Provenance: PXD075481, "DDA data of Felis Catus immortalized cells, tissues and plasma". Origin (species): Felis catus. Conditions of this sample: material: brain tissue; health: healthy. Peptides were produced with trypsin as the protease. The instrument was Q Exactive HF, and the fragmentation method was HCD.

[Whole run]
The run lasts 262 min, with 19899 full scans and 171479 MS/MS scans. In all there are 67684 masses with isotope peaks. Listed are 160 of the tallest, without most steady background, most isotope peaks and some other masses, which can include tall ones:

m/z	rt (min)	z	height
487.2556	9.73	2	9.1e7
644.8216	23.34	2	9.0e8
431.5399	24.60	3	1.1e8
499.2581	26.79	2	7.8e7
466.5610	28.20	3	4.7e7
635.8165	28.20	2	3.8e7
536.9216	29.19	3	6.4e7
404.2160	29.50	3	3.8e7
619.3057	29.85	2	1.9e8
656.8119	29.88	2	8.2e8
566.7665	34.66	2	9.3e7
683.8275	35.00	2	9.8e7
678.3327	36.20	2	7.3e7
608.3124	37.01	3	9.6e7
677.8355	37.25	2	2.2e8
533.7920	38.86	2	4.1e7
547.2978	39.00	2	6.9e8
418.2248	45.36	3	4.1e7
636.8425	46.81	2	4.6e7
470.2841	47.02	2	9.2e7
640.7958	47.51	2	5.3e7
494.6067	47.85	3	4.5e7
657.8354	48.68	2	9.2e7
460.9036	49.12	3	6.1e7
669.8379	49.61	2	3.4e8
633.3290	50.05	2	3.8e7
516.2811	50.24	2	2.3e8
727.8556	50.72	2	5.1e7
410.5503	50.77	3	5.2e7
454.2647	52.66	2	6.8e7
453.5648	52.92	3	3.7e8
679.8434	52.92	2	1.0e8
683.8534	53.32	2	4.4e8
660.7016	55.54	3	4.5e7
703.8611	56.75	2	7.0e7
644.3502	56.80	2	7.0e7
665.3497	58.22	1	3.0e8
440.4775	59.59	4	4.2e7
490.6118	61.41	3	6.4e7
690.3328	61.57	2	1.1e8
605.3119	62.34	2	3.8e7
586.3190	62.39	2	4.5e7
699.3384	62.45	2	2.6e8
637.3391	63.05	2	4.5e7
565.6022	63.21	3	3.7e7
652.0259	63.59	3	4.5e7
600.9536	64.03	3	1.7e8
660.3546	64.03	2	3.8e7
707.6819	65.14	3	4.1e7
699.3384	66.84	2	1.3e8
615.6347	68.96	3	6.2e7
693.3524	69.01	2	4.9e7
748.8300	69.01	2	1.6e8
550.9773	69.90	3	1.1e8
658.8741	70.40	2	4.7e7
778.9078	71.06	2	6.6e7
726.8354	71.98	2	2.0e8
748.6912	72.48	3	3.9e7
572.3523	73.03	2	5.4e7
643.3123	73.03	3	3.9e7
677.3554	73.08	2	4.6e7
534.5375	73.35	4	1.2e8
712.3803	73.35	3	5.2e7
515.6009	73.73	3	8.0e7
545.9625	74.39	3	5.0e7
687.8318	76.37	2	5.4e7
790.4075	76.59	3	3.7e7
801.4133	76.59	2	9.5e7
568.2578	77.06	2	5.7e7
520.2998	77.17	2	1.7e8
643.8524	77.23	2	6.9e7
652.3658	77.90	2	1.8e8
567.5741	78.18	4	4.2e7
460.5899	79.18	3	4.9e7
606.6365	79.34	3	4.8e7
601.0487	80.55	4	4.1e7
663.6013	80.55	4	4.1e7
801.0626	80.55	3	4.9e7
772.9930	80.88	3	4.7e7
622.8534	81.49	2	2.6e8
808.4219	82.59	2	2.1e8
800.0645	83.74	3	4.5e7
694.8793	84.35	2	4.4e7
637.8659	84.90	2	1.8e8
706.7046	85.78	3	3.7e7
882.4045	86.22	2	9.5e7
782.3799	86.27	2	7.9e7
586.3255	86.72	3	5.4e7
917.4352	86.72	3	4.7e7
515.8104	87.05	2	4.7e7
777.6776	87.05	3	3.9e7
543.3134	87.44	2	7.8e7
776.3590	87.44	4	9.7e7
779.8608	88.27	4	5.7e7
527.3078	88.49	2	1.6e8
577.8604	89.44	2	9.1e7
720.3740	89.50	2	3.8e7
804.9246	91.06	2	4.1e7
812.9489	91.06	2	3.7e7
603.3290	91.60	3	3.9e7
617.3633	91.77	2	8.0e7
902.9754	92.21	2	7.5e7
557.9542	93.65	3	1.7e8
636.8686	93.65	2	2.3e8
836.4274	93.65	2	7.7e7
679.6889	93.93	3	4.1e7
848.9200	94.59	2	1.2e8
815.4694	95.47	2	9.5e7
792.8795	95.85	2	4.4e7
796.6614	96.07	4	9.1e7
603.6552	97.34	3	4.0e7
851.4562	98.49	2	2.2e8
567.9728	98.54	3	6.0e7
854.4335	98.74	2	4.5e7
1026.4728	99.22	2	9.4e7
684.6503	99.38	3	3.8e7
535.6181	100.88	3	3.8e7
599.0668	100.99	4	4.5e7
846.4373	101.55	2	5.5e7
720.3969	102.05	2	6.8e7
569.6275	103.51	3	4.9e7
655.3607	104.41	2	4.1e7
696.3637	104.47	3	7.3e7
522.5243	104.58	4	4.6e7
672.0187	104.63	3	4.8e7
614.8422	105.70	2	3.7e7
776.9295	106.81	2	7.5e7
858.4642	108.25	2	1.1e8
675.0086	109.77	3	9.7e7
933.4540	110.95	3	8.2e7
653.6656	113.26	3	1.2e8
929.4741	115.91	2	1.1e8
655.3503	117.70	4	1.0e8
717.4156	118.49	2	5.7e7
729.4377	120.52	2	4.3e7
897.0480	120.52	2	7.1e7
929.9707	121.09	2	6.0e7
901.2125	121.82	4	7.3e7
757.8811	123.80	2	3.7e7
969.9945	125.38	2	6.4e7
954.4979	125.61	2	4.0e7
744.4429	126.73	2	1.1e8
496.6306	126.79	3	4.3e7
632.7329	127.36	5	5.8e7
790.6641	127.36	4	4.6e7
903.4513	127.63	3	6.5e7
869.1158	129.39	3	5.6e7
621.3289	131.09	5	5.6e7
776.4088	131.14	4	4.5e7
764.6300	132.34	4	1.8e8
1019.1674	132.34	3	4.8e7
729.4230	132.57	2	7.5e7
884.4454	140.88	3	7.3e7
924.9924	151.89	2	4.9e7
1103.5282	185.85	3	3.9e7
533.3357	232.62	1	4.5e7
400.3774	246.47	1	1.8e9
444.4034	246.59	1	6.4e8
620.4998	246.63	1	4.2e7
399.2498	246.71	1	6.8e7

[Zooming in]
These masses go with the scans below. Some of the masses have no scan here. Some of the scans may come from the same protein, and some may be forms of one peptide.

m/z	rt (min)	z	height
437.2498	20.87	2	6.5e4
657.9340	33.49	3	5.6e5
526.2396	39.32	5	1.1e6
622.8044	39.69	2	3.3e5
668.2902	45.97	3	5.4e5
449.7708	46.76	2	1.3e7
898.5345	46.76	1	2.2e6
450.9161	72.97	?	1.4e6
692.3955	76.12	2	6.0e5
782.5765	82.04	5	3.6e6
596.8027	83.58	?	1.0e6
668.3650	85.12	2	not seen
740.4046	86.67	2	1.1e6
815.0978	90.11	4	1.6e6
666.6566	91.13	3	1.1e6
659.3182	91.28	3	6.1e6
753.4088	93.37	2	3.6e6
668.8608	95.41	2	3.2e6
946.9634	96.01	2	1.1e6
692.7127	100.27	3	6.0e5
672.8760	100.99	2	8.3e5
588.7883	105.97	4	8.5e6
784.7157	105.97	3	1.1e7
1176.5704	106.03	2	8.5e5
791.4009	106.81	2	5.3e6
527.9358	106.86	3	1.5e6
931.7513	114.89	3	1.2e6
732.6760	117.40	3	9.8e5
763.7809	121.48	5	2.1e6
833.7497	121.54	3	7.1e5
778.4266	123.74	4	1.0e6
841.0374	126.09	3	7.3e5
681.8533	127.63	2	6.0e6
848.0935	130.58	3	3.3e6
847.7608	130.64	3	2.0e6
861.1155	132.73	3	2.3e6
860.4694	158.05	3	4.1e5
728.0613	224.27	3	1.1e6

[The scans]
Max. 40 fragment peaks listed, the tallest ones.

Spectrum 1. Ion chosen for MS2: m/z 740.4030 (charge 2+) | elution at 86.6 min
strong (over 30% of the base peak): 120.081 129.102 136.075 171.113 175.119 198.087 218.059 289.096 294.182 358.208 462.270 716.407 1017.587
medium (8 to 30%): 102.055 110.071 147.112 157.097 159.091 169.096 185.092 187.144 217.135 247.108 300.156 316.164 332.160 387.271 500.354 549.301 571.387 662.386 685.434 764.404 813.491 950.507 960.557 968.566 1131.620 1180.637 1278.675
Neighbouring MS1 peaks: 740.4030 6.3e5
First choice: LGEYGFQNALLVR
Confidence in the match: likely, 80%
Other candidates: LGEYGFQNALIVR [long shot, 20%]
These differ only by I and L, which have the same mass.
Source protein: Albumin (ALB, P49064)
Matched peaks under the best match: 175.119 y1; 387.271 y3; 500.354 y4; 571.387 y5; 685.434 y6; 813.491 y7; 960.557 y8; 1017.587 y9; 1180.637 y10; 171.113 b2; 300.156 b3; 102.055 imm(E); 120.081 imm(F); 136.075 imm(Y)

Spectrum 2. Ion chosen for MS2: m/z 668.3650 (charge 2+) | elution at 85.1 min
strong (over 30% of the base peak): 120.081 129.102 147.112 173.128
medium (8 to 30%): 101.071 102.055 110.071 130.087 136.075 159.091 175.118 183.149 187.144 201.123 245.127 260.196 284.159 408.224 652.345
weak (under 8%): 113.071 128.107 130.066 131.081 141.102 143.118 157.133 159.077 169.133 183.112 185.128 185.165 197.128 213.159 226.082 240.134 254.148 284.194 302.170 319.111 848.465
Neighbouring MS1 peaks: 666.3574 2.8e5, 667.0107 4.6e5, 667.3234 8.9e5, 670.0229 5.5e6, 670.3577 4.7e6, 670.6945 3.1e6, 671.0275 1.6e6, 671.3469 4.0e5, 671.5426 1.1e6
First choice: SITVSPVPFFNK
Confidence in the match: near certain, 99%
Source protein: DnaJ heat shock protein family (Hsp40) member C6 (DNAJC6, A0ABI7YNP8)
Matched peaks: 147.112 y1; 408.224 y3; 652.345 y5; 848.465 y7; 201.123 b2; 302.170 b3; 129.102 y1-H2O; 130.087 y1-NH3; 183.112 b2-H2O; 284.159 b3-H2O; 173.128 a2; 169.133 int(PV-CO); 197.128 int(PV); 245.127 int(PF); 120.081 imm(F)

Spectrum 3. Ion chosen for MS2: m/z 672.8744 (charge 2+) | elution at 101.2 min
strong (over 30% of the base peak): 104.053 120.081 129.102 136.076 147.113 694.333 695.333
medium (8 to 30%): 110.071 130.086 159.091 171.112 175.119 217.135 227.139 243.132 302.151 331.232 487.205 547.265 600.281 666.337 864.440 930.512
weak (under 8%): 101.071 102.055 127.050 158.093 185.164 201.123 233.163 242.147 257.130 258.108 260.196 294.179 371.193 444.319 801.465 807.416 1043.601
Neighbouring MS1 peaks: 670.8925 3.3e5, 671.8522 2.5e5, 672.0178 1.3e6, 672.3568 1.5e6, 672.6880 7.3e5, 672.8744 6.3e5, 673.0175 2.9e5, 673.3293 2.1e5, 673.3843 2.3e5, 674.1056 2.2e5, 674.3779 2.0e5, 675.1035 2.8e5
First choice: LGMLEEDLIALK
Confidence in the match: near certain, 99%
Source protein: 3-hydroxyisobutyryl-CoA hydrolase (HIBCH, A0ABI7ZCK7)
Matched peaks: 147.113 y1; 260.196 y2; 331.232 y3; 444.319 y4; 801.465 y7; 930.512 y8; 1043.601 y9; 171.112 b2; 302.151 b3; 129.102 y1-H2O; 130.086 y1-NH3; 487.205 int(LEED); 102.055 imm(E); 104.053 imm(M)

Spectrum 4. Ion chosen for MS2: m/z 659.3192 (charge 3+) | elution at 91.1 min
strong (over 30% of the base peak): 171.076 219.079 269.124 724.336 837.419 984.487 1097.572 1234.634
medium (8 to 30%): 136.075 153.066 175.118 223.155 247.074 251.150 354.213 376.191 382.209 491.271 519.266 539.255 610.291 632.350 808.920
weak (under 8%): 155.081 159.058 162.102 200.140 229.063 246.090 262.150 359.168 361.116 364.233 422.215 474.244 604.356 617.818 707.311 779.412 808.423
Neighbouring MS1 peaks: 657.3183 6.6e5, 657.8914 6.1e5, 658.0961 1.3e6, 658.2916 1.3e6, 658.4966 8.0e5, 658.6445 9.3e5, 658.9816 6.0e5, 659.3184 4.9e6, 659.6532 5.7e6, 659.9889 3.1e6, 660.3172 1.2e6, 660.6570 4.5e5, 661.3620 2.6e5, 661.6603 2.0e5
First choice: DMNPGNLHLFINAYNSR
Confidence in the match: near certain, 99%
Source protein: N-myc downstream-regulated gene 1 protein (NDRG1, A0ABI7WEZ7)
Matched peaks: 175.118 y1; 262.150 y2; 376.191 y3; 539.255 y4; 610.291 y5; 724.336 y6; 837.419 y7; 984.487 y8; 1097.572 y9; 1234.634 y10; 617.818 y10 2+; 808.423 y14 2+; 247.074 b2; 361.116 b3; 359.168 y3-NH3; 707.311 y6-NH3; 229.063 b2-H2O; 219.079 a2; 155.081 int(PG); 223.155 int(LH-CO); 246.090 int(MN); 251.150 int(LH); 269.124 int(NPG); 364.233 int(LHL); 382.209 int(PGNL); 422.215 int(GNLH); 519.266 int(PGNLH); 632.350 int(PGNLHL); 136.075 imm(Y); 808.920 y14 2+ M+1

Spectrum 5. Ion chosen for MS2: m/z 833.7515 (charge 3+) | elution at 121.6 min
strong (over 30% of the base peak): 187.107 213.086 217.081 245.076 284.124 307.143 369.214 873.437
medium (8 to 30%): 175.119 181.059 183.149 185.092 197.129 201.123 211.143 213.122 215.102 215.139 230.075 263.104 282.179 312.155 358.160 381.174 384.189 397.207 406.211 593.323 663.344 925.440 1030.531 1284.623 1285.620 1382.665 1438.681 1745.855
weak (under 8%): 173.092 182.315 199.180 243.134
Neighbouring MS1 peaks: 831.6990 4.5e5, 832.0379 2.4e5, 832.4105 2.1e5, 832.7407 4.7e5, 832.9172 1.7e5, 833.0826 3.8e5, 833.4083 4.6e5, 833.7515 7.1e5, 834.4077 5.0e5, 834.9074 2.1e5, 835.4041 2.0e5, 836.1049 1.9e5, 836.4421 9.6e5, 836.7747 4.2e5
First choice: DELPADLPPLAVDFVEDKEVC[+57.0215]K
Confidence in the match: very likely, 90%
Source protein: Albumin (ALB, P49064)
Matched peaks: 307.143 y2; 406.211 y3; 663.344 y5; 1438.681 y12; 1745.855 y15; 873.437 y15 2+; 245.076 b2; 358.160 b3; 381.174 y6-NH3 2+; 217.081 a2; 282.179 int(LPA); 284.124 int(PAD); 397.207 int(LPAD); 593.323 int(PPLAVD)

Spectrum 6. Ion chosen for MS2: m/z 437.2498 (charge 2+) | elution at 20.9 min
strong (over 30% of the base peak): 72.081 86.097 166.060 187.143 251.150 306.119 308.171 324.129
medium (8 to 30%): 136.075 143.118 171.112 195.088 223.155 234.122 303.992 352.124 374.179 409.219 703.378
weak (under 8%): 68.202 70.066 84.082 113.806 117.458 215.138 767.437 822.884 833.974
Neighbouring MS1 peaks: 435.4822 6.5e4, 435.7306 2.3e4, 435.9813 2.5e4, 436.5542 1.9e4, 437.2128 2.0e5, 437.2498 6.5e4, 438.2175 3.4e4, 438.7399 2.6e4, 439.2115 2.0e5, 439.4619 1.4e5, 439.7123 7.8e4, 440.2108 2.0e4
First choice: LGHQKYK
Confidence in the match: toss-up, 50%
Source protein: C2 domain-containing protein (MCTP1, A0ABI7WR64), if the peptide is right
Matched peaks: 703.378 y5; 171.112 b2; 308.171 b3; 143.118 a2; 84.082 imm(K-NH3); 86.097 imm(L/I); 136.075 imm(Y)

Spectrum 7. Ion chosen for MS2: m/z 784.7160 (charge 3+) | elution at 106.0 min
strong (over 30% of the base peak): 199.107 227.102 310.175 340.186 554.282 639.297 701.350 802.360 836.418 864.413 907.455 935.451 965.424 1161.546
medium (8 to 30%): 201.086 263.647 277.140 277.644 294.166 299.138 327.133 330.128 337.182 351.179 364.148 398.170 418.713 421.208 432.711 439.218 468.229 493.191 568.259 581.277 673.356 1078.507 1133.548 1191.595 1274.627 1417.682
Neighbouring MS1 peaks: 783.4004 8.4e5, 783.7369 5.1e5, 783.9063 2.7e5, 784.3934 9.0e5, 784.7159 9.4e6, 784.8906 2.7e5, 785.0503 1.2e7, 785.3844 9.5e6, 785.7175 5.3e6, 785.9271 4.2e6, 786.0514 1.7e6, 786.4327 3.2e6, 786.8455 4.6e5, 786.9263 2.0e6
First choice: RHPYFYAPELLYYAEEYK
Confidence in the match: near certain, 99%
Source protein: Albumin (ALB, P49064)
Matched peaks: 310.175 y2; 439.218 y3; 568.259 y4; 639.297 y5; 802.360 y6; 965.424 y7; 1078.507 y8; 1191.595 y9; 1417.682 y11; 294.166 b2; 554.282 b4; 277.644 b4 2+; 701.350 b5; 351.179 b5 2+; 864.413 b6; 432.711 b6 2+; 935.451 b7; 468.229 b7 2+; 1161.546 b9; 581.277 b9 2+; 1274.627 b10; 421.208 y3-H2O; 277.140 b2-NH3; 673.356 a5; 836.418 a6; 907.455 a7; 1133.548 a9; 199.107 int(PE-CO); 201.086 int(AE); 227.102 int(PE); 299.138 int(YY-CO); 327.133 int(YY); 330.128 int(AEE); 340.186 int(PEL); 364.148 int(YAE); 398.170 int(YYA); 493.191 int(YAEE)

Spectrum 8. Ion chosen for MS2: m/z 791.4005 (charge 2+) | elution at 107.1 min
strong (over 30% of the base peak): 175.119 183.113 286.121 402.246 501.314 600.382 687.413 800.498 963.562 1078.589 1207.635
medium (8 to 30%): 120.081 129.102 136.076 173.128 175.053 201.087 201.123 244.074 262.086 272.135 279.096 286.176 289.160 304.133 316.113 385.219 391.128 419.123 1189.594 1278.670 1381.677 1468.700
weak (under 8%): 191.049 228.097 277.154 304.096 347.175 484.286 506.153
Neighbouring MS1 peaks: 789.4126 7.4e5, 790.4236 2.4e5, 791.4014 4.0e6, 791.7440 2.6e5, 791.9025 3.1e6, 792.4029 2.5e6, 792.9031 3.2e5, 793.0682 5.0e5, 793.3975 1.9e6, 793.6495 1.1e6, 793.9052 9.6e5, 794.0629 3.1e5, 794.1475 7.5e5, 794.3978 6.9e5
First choice: LSCAEDYLSVVLNR
Confidence in the match: near certain, 99%
Source protein: Albumin (ALB, P49064)
Matched peaks: 175.119 y1; 289.160 y2; 402.246 y3; 501.314 y4; 600.382 y5; 687.413 y6; 800.498 y7; 963.562 y8; 1078.589 y9; 1207.635 y10; 1278.670 y11; 1381.677 y12; 1468.700 y13; 201.123 b2; 304.133 b3; 272.135 y2-NH3; 385.219 y3-NH3; 484.286 y4-NH3; 183.113 b2-H2O; 286.121 b3-H2O; 173.128 a2; 175.053 int(CA); 191.049 int(SC); 201.087 int(AE); 244.074 int(SCA-H2O); 262.086 int(SCA); 277.154 int(YL); 279.096 int(DY); 286.176 int(SVV); 304.096 int(CAE); 316.113 int(AED); 391.128 int(SCAE); 419.123 int(CAED); 136.076 imm(Y)

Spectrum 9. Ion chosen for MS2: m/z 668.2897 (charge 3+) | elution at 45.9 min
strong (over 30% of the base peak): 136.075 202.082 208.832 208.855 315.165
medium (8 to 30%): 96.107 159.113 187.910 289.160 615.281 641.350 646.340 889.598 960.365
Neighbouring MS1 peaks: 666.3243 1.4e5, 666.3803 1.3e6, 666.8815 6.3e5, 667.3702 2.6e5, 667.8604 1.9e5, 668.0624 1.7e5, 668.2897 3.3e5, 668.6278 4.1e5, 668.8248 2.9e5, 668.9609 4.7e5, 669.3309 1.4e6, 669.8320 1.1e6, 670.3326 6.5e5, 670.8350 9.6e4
First choice: IRLEETDDADDDYYGGR
Confidence in the match: very likely, 90%
Source protein: Calpain-1 catalytic subunit (IARS1, A0ABI7ZY33)
Matched peaks: 289.160 y3; 615.281 y5; 960.365 y8; 641.350 b5; 136.075 imm(Y)

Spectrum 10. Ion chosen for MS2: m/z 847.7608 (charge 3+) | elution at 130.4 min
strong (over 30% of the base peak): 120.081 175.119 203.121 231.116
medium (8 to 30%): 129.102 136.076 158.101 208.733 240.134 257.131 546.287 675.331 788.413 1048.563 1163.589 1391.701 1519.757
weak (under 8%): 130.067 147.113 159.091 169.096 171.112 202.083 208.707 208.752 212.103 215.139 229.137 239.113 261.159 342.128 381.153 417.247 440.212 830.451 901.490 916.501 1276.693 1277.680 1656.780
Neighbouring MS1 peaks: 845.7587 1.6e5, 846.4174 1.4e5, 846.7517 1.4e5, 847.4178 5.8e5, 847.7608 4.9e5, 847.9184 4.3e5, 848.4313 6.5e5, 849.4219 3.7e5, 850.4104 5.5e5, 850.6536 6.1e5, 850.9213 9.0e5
First choice: MVISNPAATHQDIDFLIEEIER
Confidence in the match: near certain, 99%
Source protein: Glutamate decarboxylase 2 (GAD2, A0ABI7YK01)
Matched peaks: 175.119 y1; 417.247 y3; 546.287 y4; 675.331 y5; 788.413 y6; 901.490 y7; 1048.563 y8; 1163.589 y9; 1391.701 y11; 1519.757 y12; 231.116 b2; 203.121 a2; 169.096 int(PA); 202.083 int(SN); 212.103 int(NP); 239.113 int(TH); 240.134 int(PAA); 261.159 int(FL); 381.153 int(HQD); 120.081 imm(F)

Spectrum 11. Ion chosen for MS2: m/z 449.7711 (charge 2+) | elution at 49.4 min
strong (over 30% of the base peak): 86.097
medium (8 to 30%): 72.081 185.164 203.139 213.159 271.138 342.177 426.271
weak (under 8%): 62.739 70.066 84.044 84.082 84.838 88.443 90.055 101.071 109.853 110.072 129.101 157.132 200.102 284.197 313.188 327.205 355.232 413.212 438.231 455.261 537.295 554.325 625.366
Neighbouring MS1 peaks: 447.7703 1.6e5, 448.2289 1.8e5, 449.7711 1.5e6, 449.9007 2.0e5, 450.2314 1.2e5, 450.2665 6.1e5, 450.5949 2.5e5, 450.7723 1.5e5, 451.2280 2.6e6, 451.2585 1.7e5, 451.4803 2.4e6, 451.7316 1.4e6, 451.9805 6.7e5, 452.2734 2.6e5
First choice: LVAAAQAALA
Confidence in the match: near certain, 99%
Source protein: Albumin (ALB, P49064)
Matched peaks: 90.055 y1; 203.139 y2; 213.159 b2; 284.197 b3; 355.232 b4; 426.271 b5; 554.325 b6; 625.366 b7; 327.205 y4-H2O; 537.295 b6-NH3; 185.164 a2; 200.102 int(AQ); 271.138 int(AAQ); 313.188 int(VAAA); 342.177 int(AAAQ); 72.081 imm(V); 84.044 imm(Q-NH3); 86.097 imm(L/I); 101.071 imm(Q)

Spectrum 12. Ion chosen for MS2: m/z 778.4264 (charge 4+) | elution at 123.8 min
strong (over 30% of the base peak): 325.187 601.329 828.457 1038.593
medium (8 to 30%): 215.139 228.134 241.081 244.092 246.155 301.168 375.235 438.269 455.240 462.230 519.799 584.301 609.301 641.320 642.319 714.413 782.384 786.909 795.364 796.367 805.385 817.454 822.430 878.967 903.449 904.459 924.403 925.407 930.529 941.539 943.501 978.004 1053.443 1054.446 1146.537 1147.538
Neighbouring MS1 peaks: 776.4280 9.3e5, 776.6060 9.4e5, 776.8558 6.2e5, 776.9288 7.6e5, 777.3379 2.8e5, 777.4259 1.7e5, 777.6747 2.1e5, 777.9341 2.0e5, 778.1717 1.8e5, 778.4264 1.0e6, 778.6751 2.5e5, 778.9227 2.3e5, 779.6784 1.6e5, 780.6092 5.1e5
First choice: KLNNLSFLYLDHNALESVPLNLPESLR as its M+1 isotope
Confidence in the match: very likely, 90%
Source protein: Mimecan (OGN, A0ABI7X2D5)
Matched peaks: 375.235 y3; 601.329 y5; 301.168 y5 2+; 714.413 y6; 828.457 y7; 941.539 y8; 1038.593 y9; 519.799 y9 2+; 817.454 b7; 786.909 b13 2+; 822.430 b14 2+; 878.967 b15 2+; 943.501 b16 2+; 584.301 y5-NH3; 978.004 b17-H2O 2+; 228.134 int(LN); 325.187 int(PLN); 438.269 int(PLNL); 462.230 int(NLSF)

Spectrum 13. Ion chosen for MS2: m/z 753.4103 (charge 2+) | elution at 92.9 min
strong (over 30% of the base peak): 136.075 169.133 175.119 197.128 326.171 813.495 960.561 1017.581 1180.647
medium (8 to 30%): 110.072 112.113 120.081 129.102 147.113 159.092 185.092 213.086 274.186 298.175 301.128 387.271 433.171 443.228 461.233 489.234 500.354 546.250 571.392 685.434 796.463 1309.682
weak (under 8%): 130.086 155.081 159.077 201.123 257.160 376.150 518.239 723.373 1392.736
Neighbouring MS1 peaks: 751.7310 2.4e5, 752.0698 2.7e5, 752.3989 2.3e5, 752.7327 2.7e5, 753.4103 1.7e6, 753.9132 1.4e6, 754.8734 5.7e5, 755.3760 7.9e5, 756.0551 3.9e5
First choice: [+26.0157]-LGEYGFQNALLVR
Confidence in the match: very likely, 85%
Source protein: Albumin (ALB, P49064)
Matched peaks: 175.119 y1; 274.186 y2; 387.271 y3; 500.354 y4; 571.392 y5; 685.434 y6; 813.495 y7; 960.561 y8; 1017.581 y9; 1180.647 y10; 1309.682 y11; 197.128 b2; 326.171 b3; 489.234 b4; 546.250 b5; 257.160 y2-NH3; 796.463 y7-NH3; 112.113 a1; 169.133 a2; 298.175 a3; 120.081 imm(F); 136.075 imm(Y)

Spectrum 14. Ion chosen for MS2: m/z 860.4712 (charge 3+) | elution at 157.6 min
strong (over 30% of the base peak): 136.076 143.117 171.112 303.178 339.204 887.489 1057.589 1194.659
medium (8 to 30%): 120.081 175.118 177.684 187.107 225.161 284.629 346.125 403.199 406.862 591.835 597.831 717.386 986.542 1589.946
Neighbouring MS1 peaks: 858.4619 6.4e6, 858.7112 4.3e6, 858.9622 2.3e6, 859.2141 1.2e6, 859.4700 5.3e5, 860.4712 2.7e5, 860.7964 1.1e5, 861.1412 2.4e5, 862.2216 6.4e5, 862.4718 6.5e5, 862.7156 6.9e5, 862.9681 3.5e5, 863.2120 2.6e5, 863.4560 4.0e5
First choice: VAVSVSEELGTTLVHAVAVTVVDGAR
Confidence in the match: very likely, 90%
Source protein: A kinase-anchoring proteins AKAP-5 and AKAP-12 calmodulin (CaM)-binding domain-containing protein (AKAP12, A0ABI7Y1Y1)
Matched peaks: 175.118 y1; 303.178 y3; 717.386 y7; 887.489 y9; 1057.589 y11; 1194.659 y12; 597.831 y12 2+; 171.112 b2; 339.204 b4-H2O; 143.117 a2; 187.107 int(VS); 346.125 int(SEE)

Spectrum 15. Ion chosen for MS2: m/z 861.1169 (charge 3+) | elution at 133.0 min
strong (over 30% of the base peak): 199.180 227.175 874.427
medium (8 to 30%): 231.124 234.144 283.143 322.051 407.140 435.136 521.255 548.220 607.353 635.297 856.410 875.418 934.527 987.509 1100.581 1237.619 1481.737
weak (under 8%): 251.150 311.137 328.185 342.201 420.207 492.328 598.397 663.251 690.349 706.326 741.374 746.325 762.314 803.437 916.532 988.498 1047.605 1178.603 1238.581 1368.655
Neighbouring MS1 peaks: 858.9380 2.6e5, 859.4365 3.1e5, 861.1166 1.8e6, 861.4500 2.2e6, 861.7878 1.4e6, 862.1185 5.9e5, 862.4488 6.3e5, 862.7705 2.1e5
First choice: LICCDILDVLDKHLIPAANTGESK
Confidence in the match: very likely, 90%
Source protein: 14-3-3 domain-containing protein (YWHAE, A0ABI8AMK1)
Matched peaks: 234.144 y2; 420.207 y4; 521.255 y5; 635.297 y6; 706.326 y7; 874.427 y9; 987.509 y10; 1100.581 y11; 227.175 b2; 548.220 b5; 1481.737 b13; 741.374 b13 2+; 856.410 y9-H2O; 199.180 a2; 251.150 int(HL); 322.051 int(CCD); 328.185 int(LDV); 342.201 int(DIL); 435.136 int(ICCD); 492.328 int(KHLI)

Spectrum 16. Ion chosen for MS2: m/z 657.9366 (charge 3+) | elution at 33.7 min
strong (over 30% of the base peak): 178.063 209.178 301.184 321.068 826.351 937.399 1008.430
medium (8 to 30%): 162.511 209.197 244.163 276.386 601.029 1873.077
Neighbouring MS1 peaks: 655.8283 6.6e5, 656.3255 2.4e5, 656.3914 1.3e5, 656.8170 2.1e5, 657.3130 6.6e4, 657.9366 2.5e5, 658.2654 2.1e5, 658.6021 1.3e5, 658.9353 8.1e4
First choice: C[+57.0215]C[+57.0215]AAEDKEAC[+57.0215]FAEEGPK
Confidence in the match: very likely, 90%
Source protein: Albumin (ALB, P49064)
Matched peaks: 244.163 y2; 301.184 y3; 937.399 y8; 1008.430 y9; 826.351 y15 2+; 321.068 b2

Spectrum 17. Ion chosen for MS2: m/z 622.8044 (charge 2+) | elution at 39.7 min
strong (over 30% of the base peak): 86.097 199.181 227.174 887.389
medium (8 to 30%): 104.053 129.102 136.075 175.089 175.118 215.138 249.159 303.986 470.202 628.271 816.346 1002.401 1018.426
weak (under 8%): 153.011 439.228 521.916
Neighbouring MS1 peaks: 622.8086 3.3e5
First choice: LLMASTSAC[+57.0215]YK
Confidence in the match: near certain, 99%
Source protein: Protein-arginine deiminase (PADI2, A0ABI8AK59)
Matched peaks: 470.202 y3; 628.271 y5; 816.346 y7; 887.389 y8; 1018.426 y9; 227.174 b2; 129.102 y1-H2O; 199.181 a2; 86.097 imm(L/I); 104.053 imm(M); 136.075 imm(Y)

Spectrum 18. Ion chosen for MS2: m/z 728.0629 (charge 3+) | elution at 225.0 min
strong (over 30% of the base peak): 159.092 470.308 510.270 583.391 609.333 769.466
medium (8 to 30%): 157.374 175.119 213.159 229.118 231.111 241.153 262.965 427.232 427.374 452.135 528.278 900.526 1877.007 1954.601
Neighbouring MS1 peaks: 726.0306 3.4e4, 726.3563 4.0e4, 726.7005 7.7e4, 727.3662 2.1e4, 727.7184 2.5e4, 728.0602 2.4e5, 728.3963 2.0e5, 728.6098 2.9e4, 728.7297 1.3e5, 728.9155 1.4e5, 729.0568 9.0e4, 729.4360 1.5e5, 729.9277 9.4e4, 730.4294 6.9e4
First choice: [+26.0157]-TLWTVLDAIDQMWLPVVR
Confidence in the match: toss-up, 40%
Source protein: Phosphoglycerate mutase (PGAM1, A0ABI7Y6N8), if the peptide is right
Matched peaks: 175.119 y1; 470.308 y4; 583.391 y5; 769.466 y6; 900.526 y7; 241.153 b2; 427.232 b3; 528.278 b4; 510.270 b4-H2O; 609.333 b5-H2O; 213.159 a2; 229.118 int(LD); 159.092 imm(W)

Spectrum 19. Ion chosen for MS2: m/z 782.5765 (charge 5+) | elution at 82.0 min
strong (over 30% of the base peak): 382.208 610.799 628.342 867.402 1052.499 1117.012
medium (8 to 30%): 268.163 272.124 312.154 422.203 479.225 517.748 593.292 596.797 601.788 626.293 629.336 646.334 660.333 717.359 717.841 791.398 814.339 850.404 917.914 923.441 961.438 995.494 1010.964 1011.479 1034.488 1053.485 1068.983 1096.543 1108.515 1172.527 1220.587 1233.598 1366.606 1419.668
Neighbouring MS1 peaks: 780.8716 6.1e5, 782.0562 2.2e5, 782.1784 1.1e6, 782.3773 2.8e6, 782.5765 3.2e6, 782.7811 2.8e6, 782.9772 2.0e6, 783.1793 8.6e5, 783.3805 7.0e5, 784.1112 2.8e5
First choice: SPSPTVHASSTPAVNIQPDVSGGWDWHTKPGSFGMGSK as its M+2 isotope
Confidence in the match: likely, 65%
Other candidates: SPSPTVHASSTPAVN[+0.9840]IQPDVSGGWDWHTKPGSFGMGSK as its M+1 isotope [long shot, 20%]
Deamidation and a 13C precursor both add about 1 Da.
Source protein: DnaJ heat shock protein family (Hsp40) member C6 (DNAJC6, A0ABI7YNP8)
Matched peaks under the best match: 422.203 y4; 479.225 y5; 626.293 y6; 867.402 y9; 995.494 y10; 1096.543 y11; 1233.598 y12; 1419.668 y13; 917.914 y17 2+; 961.438 y18 2+; 1010.964 y19 2+; 1117.012 y21 2+; 272.124 b3; 1052.499 b11; 1220.587 b13; 610.799 b13 2+; 660.333 b14 2+; 717.359 b15 2+; 1108.515 y21-NH3 2+; 1172.527 y22-NH3 2+; 1034.488 b11-H2O; 517.748 b11-H2O 2+; 601.788 b13-H2O 2+; 268.163 int(PAV); 312.154 int(PDV); 382.208 int(PAVN)

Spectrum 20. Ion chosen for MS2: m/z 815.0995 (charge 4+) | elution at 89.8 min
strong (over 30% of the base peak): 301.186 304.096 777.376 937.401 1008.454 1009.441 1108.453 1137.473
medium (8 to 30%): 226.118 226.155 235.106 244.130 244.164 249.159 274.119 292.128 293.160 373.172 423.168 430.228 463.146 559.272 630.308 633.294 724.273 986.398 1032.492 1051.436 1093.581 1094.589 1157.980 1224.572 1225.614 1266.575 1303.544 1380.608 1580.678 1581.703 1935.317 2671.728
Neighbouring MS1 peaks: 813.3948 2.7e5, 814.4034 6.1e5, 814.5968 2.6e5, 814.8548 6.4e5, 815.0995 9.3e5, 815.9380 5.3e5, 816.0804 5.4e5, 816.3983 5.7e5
First choice: TVMGDFGSFVDKC[+57.0215]C[+57.0215]AAEDKEAC[+57.0215]FAEEGPK as its M+2 isotope
Confidence in the match: very likely, 90%
Source protein: Albumin (ALB, P49064)
Matched peaks: 244.164 y2; 301.186 y3; 430.228 y4; 559.272 y5; 630.308 y6; 777.376 y7; 937.401 y8; 1008.454 y9; 1137.473 y10; 633.294 y11 2+; 1380.608 y12; 1580.678 y14; 986.398 y17 2+; 226.155 y2-H2O; 1266.575 b12-H2O; 1051.436 b19-NH3 2+; 235.106 int(SF); 244.130 int(DK); 274.119 int(FGS-H2O); 292.128 int(FGS); 304.096 int(MGD); 373.172 int(EDK)

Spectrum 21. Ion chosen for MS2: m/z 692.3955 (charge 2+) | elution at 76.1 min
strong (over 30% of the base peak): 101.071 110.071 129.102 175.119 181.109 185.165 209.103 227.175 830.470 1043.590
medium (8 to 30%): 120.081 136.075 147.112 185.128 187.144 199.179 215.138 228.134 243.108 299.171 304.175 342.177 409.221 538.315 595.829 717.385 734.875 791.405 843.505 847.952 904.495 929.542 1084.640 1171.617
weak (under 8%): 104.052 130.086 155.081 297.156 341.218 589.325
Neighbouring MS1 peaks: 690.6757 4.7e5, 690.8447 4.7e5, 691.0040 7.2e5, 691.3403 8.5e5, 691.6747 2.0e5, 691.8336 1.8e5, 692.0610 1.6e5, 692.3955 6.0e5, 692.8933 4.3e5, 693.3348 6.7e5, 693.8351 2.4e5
First choice: LVQNVIQTVVDR
Confidence in the match: near certain, 99%
Source protein: A kinase-anchoring proteins AKAP-5 and AKAP-12 calmodulin (CaM)-binding domain-containing protein (AKAP12, A0ABI7Y1Y1)
Matched peaks: 175.119 y1; 589.325 y5; 717.385 y6; 830.470 y7; 929.542 y8; 1043.590 y9; 341.218 b3; 185.165 a2; 342.177 int(VQN); 101.071 imm(Q)

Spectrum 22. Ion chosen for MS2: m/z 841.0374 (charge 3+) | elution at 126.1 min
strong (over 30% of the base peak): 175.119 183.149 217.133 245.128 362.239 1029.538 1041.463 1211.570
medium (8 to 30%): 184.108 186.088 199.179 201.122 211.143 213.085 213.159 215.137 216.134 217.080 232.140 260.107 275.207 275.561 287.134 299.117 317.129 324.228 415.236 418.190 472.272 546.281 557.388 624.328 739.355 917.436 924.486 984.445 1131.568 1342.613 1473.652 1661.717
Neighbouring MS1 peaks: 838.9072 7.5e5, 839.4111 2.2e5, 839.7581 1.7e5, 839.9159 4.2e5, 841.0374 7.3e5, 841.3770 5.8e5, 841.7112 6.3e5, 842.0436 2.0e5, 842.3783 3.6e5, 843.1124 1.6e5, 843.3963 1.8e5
First choice: TGQTDPFLGMMMGLGGGMDFDSKK
Confidence in the match: near certain, 99%
Source protein: NAD-dependent protein deacetylase sirtuin-2 (SIRT2, A0ABI8A887)
Matched peaks: 275.207 y2; 362.239 y3; 624.328 y5; 739.355 y6; 984.445 y9; 1041.463 y10; 1211.570 y12; 1342.613 y13; 1473.652 y14; 1661.717 y16; 287.134 b3; 917.436 b9; 415.236 int(PFLG)

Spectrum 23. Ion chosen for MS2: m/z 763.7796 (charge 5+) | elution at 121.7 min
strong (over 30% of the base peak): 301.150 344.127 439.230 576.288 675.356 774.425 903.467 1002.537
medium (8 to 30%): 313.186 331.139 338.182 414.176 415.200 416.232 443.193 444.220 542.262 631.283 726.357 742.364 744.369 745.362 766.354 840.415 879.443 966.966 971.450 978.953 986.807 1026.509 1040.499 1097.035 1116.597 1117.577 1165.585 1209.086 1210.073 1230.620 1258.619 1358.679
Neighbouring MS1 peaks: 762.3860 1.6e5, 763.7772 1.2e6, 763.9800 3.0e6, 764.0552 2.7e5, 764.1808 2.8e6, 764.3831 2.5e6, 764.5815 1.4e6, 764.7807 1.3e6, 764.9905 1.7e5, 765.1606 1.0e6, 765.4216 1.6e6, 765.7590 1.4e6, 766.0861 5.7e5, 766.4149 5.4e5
First choice: ISGWTQALPDMVVSHLFGKEEMQNNVEVVHTYR
Confidence in the match: near certain, 99%
Source protein: N-myc downstream-regulated gene 1 protein (NDRG1, A0ABI7WEZ7)
Matched peaks: 338.182 y2; 439.230 y3; 576.288 y4; 675.356 y5; 774.425 y6; 903.467 y7; 1002.537 y8; 1230.620 y10; 1358.679 y11; 745.362 y12 2+; 966.966 y16 2+; 1040.499 y17 2+; 1097.035 y18 2+; 1209.086 y20 2+; 1258.619 y21 2+; 986.807 y25 3+; 444.220 b4; 744.369 b7; 726.357 b7-H2O; 416.232 a4; 301.150 int(TQA); 313.186 int(QAL); 331.139 int(SGW); 344.127 int(PDM); 443.193 int(PDMV); 542.262 int(PDMVV)

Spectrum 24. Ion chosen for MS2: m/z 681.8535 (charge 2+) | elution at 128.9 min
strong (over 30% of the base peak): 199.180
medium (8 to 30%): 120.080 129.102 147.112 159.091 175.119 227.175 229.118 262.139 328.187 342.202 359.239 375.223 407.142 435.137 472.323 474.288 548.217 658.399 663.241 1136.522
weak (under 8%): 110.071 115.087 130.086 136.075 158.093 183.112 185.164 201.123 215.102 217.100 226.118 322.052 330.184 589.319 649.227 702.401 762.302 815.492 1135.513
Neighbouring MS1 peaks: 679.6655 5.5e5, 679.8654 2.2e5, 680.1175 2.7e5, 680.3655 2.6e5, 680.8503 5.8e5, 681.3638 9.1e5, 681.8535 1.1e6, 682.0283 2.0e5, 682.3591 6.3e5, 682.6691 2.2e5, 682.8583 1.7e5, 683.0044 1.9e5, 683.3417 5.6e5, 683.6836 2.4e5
First choice: LICCDILDVLDK
Confidence in the match: near certain, 99%
Source protein: 14-3-3 domain-containing protein (YWHAE, A0ABI8AMK1)
Matched peaks: 147.112 y1; 262.139 y2; 375.223 y3; 474.288 y4; 589.319 y5; 702.401 y6; 815.492 y7; 1136.522 y10; 227.175 b2; 330.184 b3; 548.217 b5; 129.102 y1-H2O; 130.086 y1-NH3; 199.180 a2; 201.123 int(DI-CO); 215.102 int(DV); 217.100 int(IC); 229.118 int(DI); 322.052 int(CCD); 328.187 int(LDV); 342.202 int(DIL); 435.137 int(ICCD)

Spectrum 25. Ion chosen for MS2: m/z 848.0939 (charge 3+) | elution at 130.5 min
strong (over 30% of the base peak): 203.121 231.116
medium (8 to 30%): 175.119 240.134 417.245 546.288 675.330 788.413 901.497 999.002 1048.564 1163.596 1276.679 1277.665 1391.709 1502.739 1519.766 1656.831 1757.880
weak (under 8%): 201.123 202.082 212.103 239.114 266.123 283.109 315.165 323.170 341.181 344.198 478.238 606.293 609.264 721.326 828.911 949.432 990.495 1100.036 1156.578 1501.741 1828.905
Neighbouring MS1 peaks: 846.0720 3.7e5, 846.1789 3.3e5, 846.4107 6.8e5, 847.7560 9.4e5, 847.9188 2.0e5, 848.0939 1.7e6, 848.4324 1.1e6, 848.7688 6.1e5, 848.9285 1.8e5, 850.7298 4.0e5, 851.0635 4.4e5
Against scan 10, the neutral mass is about 1.00 Da heavier. The peaks in common include scan 10's y4, y5, y6, y7, y8, y9, y11 and y12.
First choice: MVISN[+0.9840]PAATHQDIDFLIEEIER
Confidence in the match: toss-up, 60%
Other candidates: MVISNPAATHQDIDFLIEEIER as its M+1 isotope [toss-up, 40%]
Deamidation and a 13C precursor both add about 1 Da.
Source protein: Glutamate decarboxylase 2 (GAD2, A0ABI7YK01)
Matched peaks under the best match: 175.119 y1; 417.245 y3; 546.288 y4; 675.330 y5; 788.413 y6; 901.497 y7; 1048.564 y8; 1163.596 y9; 1276.679 y10; 1391.709 y11; 1519.766 y12; 1656.831 y13; 828.911 y13 2+; 1757.880 y14; 1828.905 y15; 1100.036 y19 2+; 1156.578 y20 2+; 231.116 b2; 344.198 b3; 1501.741 y12-H2O; 1502.739 y12-NH3; 990.495 y17-NH3 2+; 203.121 a2; 201.123 int(IS); 239.114 int(TH); 240.134 int(PAA); 266.123 int(HQ); 341.181 int(PAAT); 478.238 int(PAATH)

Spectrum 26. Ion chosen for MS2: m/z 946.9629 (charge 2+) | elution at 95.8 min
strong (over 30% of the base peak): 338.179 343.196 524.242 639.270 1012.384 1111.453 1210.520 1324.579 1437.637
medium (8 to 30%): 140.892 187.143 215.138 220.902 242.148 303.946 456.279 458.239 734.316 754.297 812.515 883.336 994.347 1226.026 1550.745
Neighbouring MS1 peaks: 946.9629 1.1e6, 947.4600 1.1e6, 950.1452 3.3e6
First choice: TLQLLNVVEEDDGEYR
Confidence in the match: near certain, 99%
Source protein: L1 cell adhesion molecule (L1CAM, A0ABI7VRW1)
Matched peaks: 338.179 y2; 524.242 y4; 639.270 y5; 754.297 y6; 883.336 y7; 1012.384 y8; 1111.453 y9; 1210.520 y10; 1324.579 y11; 1437.637 y12; 1550.745 y13; 215.138 b2; 343.196 b3; 456.279 b4; 187.143 a2; 242.148 int(LQ)

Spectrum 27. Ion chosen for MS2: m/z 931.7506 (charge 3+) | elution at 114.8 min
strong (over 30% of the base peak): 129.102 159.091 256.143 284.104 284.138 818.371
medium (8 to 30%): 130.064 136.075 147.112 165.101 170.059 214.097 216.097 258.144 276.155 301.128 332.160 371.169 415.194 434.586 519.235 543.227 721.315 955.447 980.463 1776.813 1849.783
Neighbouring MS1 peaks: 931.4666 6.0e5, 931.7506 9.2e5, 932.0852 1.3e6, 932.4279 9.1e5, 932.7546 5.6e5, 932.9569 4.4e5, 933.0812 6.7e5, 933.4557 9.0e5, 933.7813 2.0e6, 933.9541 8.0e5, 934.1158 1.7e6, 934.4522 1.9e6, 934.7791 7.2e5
First choice: WNPWSTNMPYATFIEHPMAGADEK
Confidence in the match: very likely, 90%
Source protein: Tumor protein p63 regulated 1 like (A0ABI8AM33)
Matched peaks: 147.112 y1; 276.155 y2; 519.235 y5; 721.315 y7; 818.371 y8; 1776.813 y16; 301.128 b2; 129.102 y1-H2O; 258.144 y2-H2O; 284.104 b2-NH3; 216.097 int(TN); 256.143 int(PW-CO); 284.138 int(PW); 332.160 int(PYA); 371.169 int(PWS); 136.075 imm(Y); 159.091 imm(W)

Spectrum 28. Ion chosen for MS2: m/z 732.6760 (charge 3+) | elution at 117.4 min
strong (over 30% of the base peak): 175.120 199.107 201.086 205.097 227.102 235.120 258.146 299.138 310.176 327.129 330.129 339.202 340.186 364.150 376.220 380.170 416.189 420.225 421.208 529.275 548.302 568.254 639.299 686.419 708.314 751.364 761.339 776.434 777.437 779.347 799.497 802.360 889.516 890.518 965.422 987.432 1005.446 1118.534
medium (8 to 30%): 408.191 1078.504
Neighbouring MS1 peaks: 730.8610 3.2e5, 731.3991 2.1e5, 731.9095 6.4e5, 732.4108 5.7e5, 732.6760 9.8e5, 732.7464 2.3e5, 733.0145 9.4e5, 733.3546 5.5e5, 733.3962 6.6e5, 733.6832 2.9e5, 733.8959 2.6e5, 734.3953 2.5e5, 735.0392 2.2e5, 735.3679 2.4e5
Against scan 7, the neutral mass is about 156.12 Da lighter. The peaks in common include that scan's y2, y4, y5, y6, y7 and y8. Shifted by that mass: scan 7's b7 to 779.347 (b6 here), b9 to 1005.446 (b8 here).
First choice: HPYFYAPELLYYAEEYK
Confidence in the match: near certain, 99%
Source protein: Albumin (ALB, P49064)
Matched peaks: 310.176 y2; 568.254 y4; 639.299 y5; 802.360 y6; 965.422 y7; 1078.504 y8; 235.120 b2; 708.314 b5; 779.347 b6; 1005.446 b8; 1118.534 b9; 421.208 y3-H2O; 380.170 b3-H2O; 761.339 b6-H2O; 987.432 b8-H2O; 199.107 int(PE-CO); 201.086 int(AE); 227.102 int(PE); 330.129 int(AEE); 340.186 int(PEL); 364.150 int(YAE); 408.191 int(PYF)

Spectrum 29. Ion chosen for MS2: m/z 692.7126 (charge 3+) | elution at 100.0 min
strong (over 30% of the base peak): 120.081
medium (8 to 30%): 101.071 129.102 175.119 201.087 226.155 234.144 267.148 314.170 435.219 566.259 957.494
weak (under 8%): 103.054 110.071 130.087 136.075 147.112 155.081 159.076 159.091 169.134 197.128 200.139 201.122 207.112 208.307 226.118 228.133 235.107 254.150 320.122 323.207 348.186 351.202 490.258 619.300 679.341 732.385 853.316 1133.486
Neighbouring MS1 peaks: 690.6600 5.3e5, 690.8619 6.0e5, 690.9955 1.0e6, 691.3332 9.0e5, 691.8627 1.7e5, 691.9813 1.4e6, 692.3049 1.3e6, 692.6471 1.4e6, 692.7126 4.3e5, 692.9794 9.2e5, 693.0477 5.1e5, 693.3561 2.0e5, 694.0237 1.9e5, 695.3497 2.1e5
First choice: AELLVVGSPGPVPQLELSDR
Confidence in the match: very likely, 90%
Source protein: L1 cell adhesion molecule (L1CAM, A0ABI7VRW1)
Matched peaks: 175.119 y1; 490.258 y4; 619.300 y5; 732.385 y6; 957.494 y8; 201.087 b2; 314.170 b3; 101.071 imm(Q)

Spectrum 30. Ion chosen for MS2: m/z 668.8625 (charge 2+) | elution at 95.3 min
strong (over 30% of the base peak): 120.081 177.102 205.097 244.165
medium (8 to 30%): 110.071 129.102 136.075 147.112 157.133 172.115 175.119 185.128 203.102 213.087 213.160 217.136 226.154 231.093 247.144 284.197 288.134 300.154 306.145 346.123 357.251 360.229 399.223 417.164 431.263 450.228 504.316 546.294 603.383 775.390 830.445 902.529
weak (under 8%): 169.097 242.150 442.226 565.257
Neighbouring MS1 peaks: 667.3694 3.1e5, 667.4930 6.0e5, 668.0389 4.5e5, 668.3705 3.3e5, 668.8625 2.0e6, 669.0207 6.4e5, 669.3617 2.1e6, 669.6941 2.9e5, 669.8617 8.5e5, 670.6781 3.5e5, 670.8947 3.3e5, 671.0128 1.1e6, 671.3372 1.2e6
First choice: GFTEDAIVFLPK
Confidence in the match: near certain, 99%
Source protein: Prostaglandin-H2 D-isomerase (PTGDS, Q29487)
Matched peaks: 147.112 y1; 244.165 y2; 357.251 y3; 504.316 y4; 603.383 y5; 902.529 y8; 205.097 b2; 306.145 b3; 129.102 y1-H2O; 226.154 y2-H2O; 288.134 b3-H2O; 177.102 a2; 157.133 int(AI-CO); 185.128 int(AI); 213.160 int(IV); 247.144 int(VF); 284.197 int(AIV); 300.154 int(DAI); 346.123 int(TED); 360.229 int(IVF); 399.223 int(DAIV); 431.263 int(AIVF); 120.081 imm(F)

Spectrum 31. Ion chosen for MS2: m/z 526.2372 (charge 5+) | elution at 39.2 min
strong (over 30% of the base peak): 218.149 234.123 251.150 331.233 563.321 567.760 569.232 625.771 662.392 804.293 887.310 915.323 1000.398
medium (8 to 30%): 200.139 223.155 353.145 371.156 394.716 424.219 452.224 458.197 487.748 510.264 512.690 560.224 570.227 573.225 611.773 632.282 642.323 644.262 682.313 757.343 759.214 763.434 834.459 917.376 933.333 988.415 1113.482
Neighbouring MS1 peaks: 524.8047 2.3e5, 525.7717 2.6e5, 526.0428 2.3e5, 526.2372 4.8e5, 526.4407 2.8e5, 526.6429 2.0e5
First choice: IHKEC[+57.0215]C[+57.0215]HGDLLEC[+57.0215]ADDRADLAK as its M+1 isotope
Confidence in the match: very likely, 90%
Source protein: Albumin (ALB, P49064)
Matched peaks: 218.149 y2; 331.233 y3; 394.716 y7 2+; 452.224 y8 2+; 487.748 y9 2+; 567.760 y10 2+; 632.282 y11 2+; 251.150 b2; 569.232 b9 2+; 625.771 b10 2+; 682.313 b11 2+; 200.139 y2-H2O; 560.224 b9-H2O 2+; 223.155 a2; 458.197 int(ADDR)

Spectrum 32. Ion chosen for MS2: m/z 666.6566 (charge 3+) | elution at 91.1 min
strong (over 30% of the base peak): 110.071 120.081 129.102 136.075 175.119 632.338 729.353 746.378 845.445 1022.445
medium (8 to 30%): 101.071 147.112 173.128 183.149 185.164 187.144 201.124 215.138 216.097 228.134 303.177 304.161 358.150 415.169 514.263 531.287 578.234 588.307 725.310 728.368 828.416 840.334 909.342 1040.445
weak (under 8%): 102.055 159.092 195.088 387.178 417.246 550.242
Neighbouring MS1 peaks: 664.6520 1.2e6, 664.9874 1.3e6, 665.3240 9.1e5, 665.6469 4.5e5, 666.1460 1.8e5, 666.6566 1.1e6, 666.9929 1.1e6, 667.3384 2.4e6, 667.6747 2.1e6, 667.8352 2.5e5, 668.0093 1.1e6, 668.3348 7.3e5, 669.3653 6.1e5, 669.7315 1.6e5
First choice: GYGHYFDLSLVNTNLER
Confidence in the match: near certain, 99%
Source protein: Membrane palmitoylated protein 2 (MPP2, A0ABI7ZK92)
Matched peaks: 175.119 y1; 304.161 y2; 417.246 y3; 531.287 y4; 632.338 y5; 746.378 y6; 845.445 y7; 415.169 b4; 578.234 b5; 725.310 b6; 840.334 b7; 1040.445 b9; 514.263 y4-NH3; 728.368 y6-H2O; 729.353 y6-NH3; 828.416 y7-NH3; 387.178 a4; 550.242 a5; 173.128 int(LS-CO); 195.088 int(GH); 201.124 int(LS); 216.097 int(NT); 228.134 int(NL); 358.150 int(YGH); 102.055 imm(E); 110.071 imm(H); 120.081 imm(F); 136.075 imm(Y)

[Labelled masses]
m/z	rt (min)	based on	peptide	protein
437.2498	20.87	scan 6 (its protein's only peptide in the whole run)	LGHQKYK (only a guess)	MCTP1, if the peptide is right (rests on one peptide)
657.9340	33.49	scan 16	C[+57.0215]C[+57.0215]AAEDKEAC[+57.0215]FAEEGPK	ALB
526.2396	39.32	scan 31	IHKEC[+57.0215]C[+57.0215]HGDLLEC[+57.0215]ADDRADLAK as its M+1 isotope	ALB
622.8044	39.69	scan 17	LLMASTSAC[+57.0215]YK	PADI2
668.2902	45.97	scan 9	IRLEETDDADDDYYGGR	IARS1
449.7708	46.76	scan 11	LVAAAQAALA	ALB
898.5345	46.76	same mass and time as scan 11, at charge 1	LVAAAQAALA	ALB
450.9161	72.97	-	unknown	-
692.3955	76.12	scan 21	LVQNVIQTVVDR	AKAP12
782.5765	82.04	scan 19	SPSPTVHASSTPAVNIQPDVSGGWDWHTKPGSFGMGSK as its M+2 isotope (uncertain)	DNAJC6
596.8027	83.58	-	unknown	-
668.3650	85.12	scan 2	SITVSPVPFFNK	DNAJC6
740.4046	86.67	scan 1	LGEYGFQNALLVR (I or L uncertain)	ALB
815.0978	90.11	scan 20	TVMGDFGSFVDKC[+57.0215]C[+57.0215]AAEDKEAC[+57.0215]FAEEGPK as its M+2 isotope	ALB
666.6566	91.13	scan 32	GYGHYFDLSLVNTNLER	MPP2
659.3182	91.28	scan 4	DMNPGNLHLFINAYNSR	NDRG1
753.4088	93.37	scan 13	[+26.0157]-LGEYGFQNALLVR	ALB
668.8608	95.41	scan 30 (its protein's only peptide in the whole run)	GFTEDAIVFLPK	PTGDS (rests on one peptide)
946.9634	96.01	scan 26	TLQLLNVVEEDDGEYR	L1CAM
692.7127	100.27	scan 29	AELLVVGSPGPVPQLELSDR	L1CAM
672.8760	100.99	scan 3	LGMLEEDLIALK	HIBCH
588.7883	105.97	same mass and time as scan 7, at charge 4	RHPYFYAPELLYYAEEYK	ALB
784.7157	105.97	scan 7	RHPYFYAPELLYYAEEYK	ALB
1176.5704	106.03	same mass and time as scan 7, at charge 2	RHPYFYAPELLYYAEEYK	ALB
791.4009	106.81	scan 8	LSCAEDYLSVVLNR	ALB
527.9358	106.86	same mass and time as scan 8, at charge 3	LSCAEDYLSVVLNR	ALB
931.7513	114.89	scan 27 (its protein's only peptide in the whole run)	WNPWSTNMPYATFIEHPMAGADEK	Tumor protein p63 regulated 1 like (A0ABI8AM33) (rests on one peptide)
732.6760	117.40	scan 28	HPYFYAPELLYYAEEYK	ALB
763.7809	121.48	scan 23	ISGWTQALPDMVVSHLFGKEEMQNNVEVVHTYR	NDRG1
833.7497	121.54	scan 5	DELPADLPPLAVDFVEDKEVC[+57.0215]K	ALB
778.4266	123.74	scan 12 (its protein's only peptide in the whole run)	KLNNLSFLYLDHNALESVPLNLPESLR as its M+1 isotope	OGN (rests on one peptide)
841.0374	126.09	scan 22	TGQTDPFLGMMMGLGGGMDFDSKK	SIRT2
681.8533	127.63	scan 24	LICCDILDVLDK	YWHAE
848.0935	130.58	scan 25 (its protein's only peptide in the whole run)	MVISN[+0.9840]PAATHQDIDFLIEEIER (uncertain)	GAD2 (rests on one peptide)
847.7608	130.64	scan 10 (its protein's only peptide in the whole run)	MVISNPAATHQDIDFLIEEIER	GAD2 (rests on one peptide)
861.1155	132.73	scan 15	LICCDILDVLDKHLIPAANTGESK	YWHAE
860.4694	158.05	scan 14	VAVSVSEELGTTLVHAVAVTVVDGAR	AKAP12
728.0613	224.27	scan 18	[+26.0157]-TLWTVLDAIDQMWLPVVR (only a guess)	PGAM1, if the peptide is right

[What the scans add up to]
- Scans 1, 5, 7, 8, 11, 13, 16, 20, 28 and 31: 9 peptides of Albumin (ALB, P49064). These scans cover residues 169-186, 265-286, 320-341, 422-434, 470-483 and 570-608 of its 608 residues.
- Scans 2 and 19: 2 peptides of DnaJ heat shock protein family (Hsp40) member C6 (DNAJC6, A0ABI7YNP8). These scans cover residues 354-365 and 735-772 of its 1032 residues.
- Scans 4 and 23: 2 peptides of N-myc downstream-regulated gene 1 protein (NDRG1, A0ABI7WEZ7). These scans cover residues 189-221 and 227-243 of its 393 residues.
- Scans 14 and 21: 2 peptides of A kinase-anchoring proteins AKAP-5 and AKAP-12 calmodulin (CaM)-binding domain-containing protein (AKAP12, A0ABI7Y1Y1). These scans cover residues 770-795 and 1447-1458 of its 1675 residues.
- Scans 15 and 24: 2 peptides of 14-3-3 domain-containing protein (YWHAE, A0ABI8AMK1). These scans cover residues 95-118 of its 240 residues.
- Scans 26 and 29: 2 peptides of L1 cell adhesion molecule (L1CAM, A0ABI7VRW1). These scans cover residues 535-550 and 843-862 of its 1495 residues.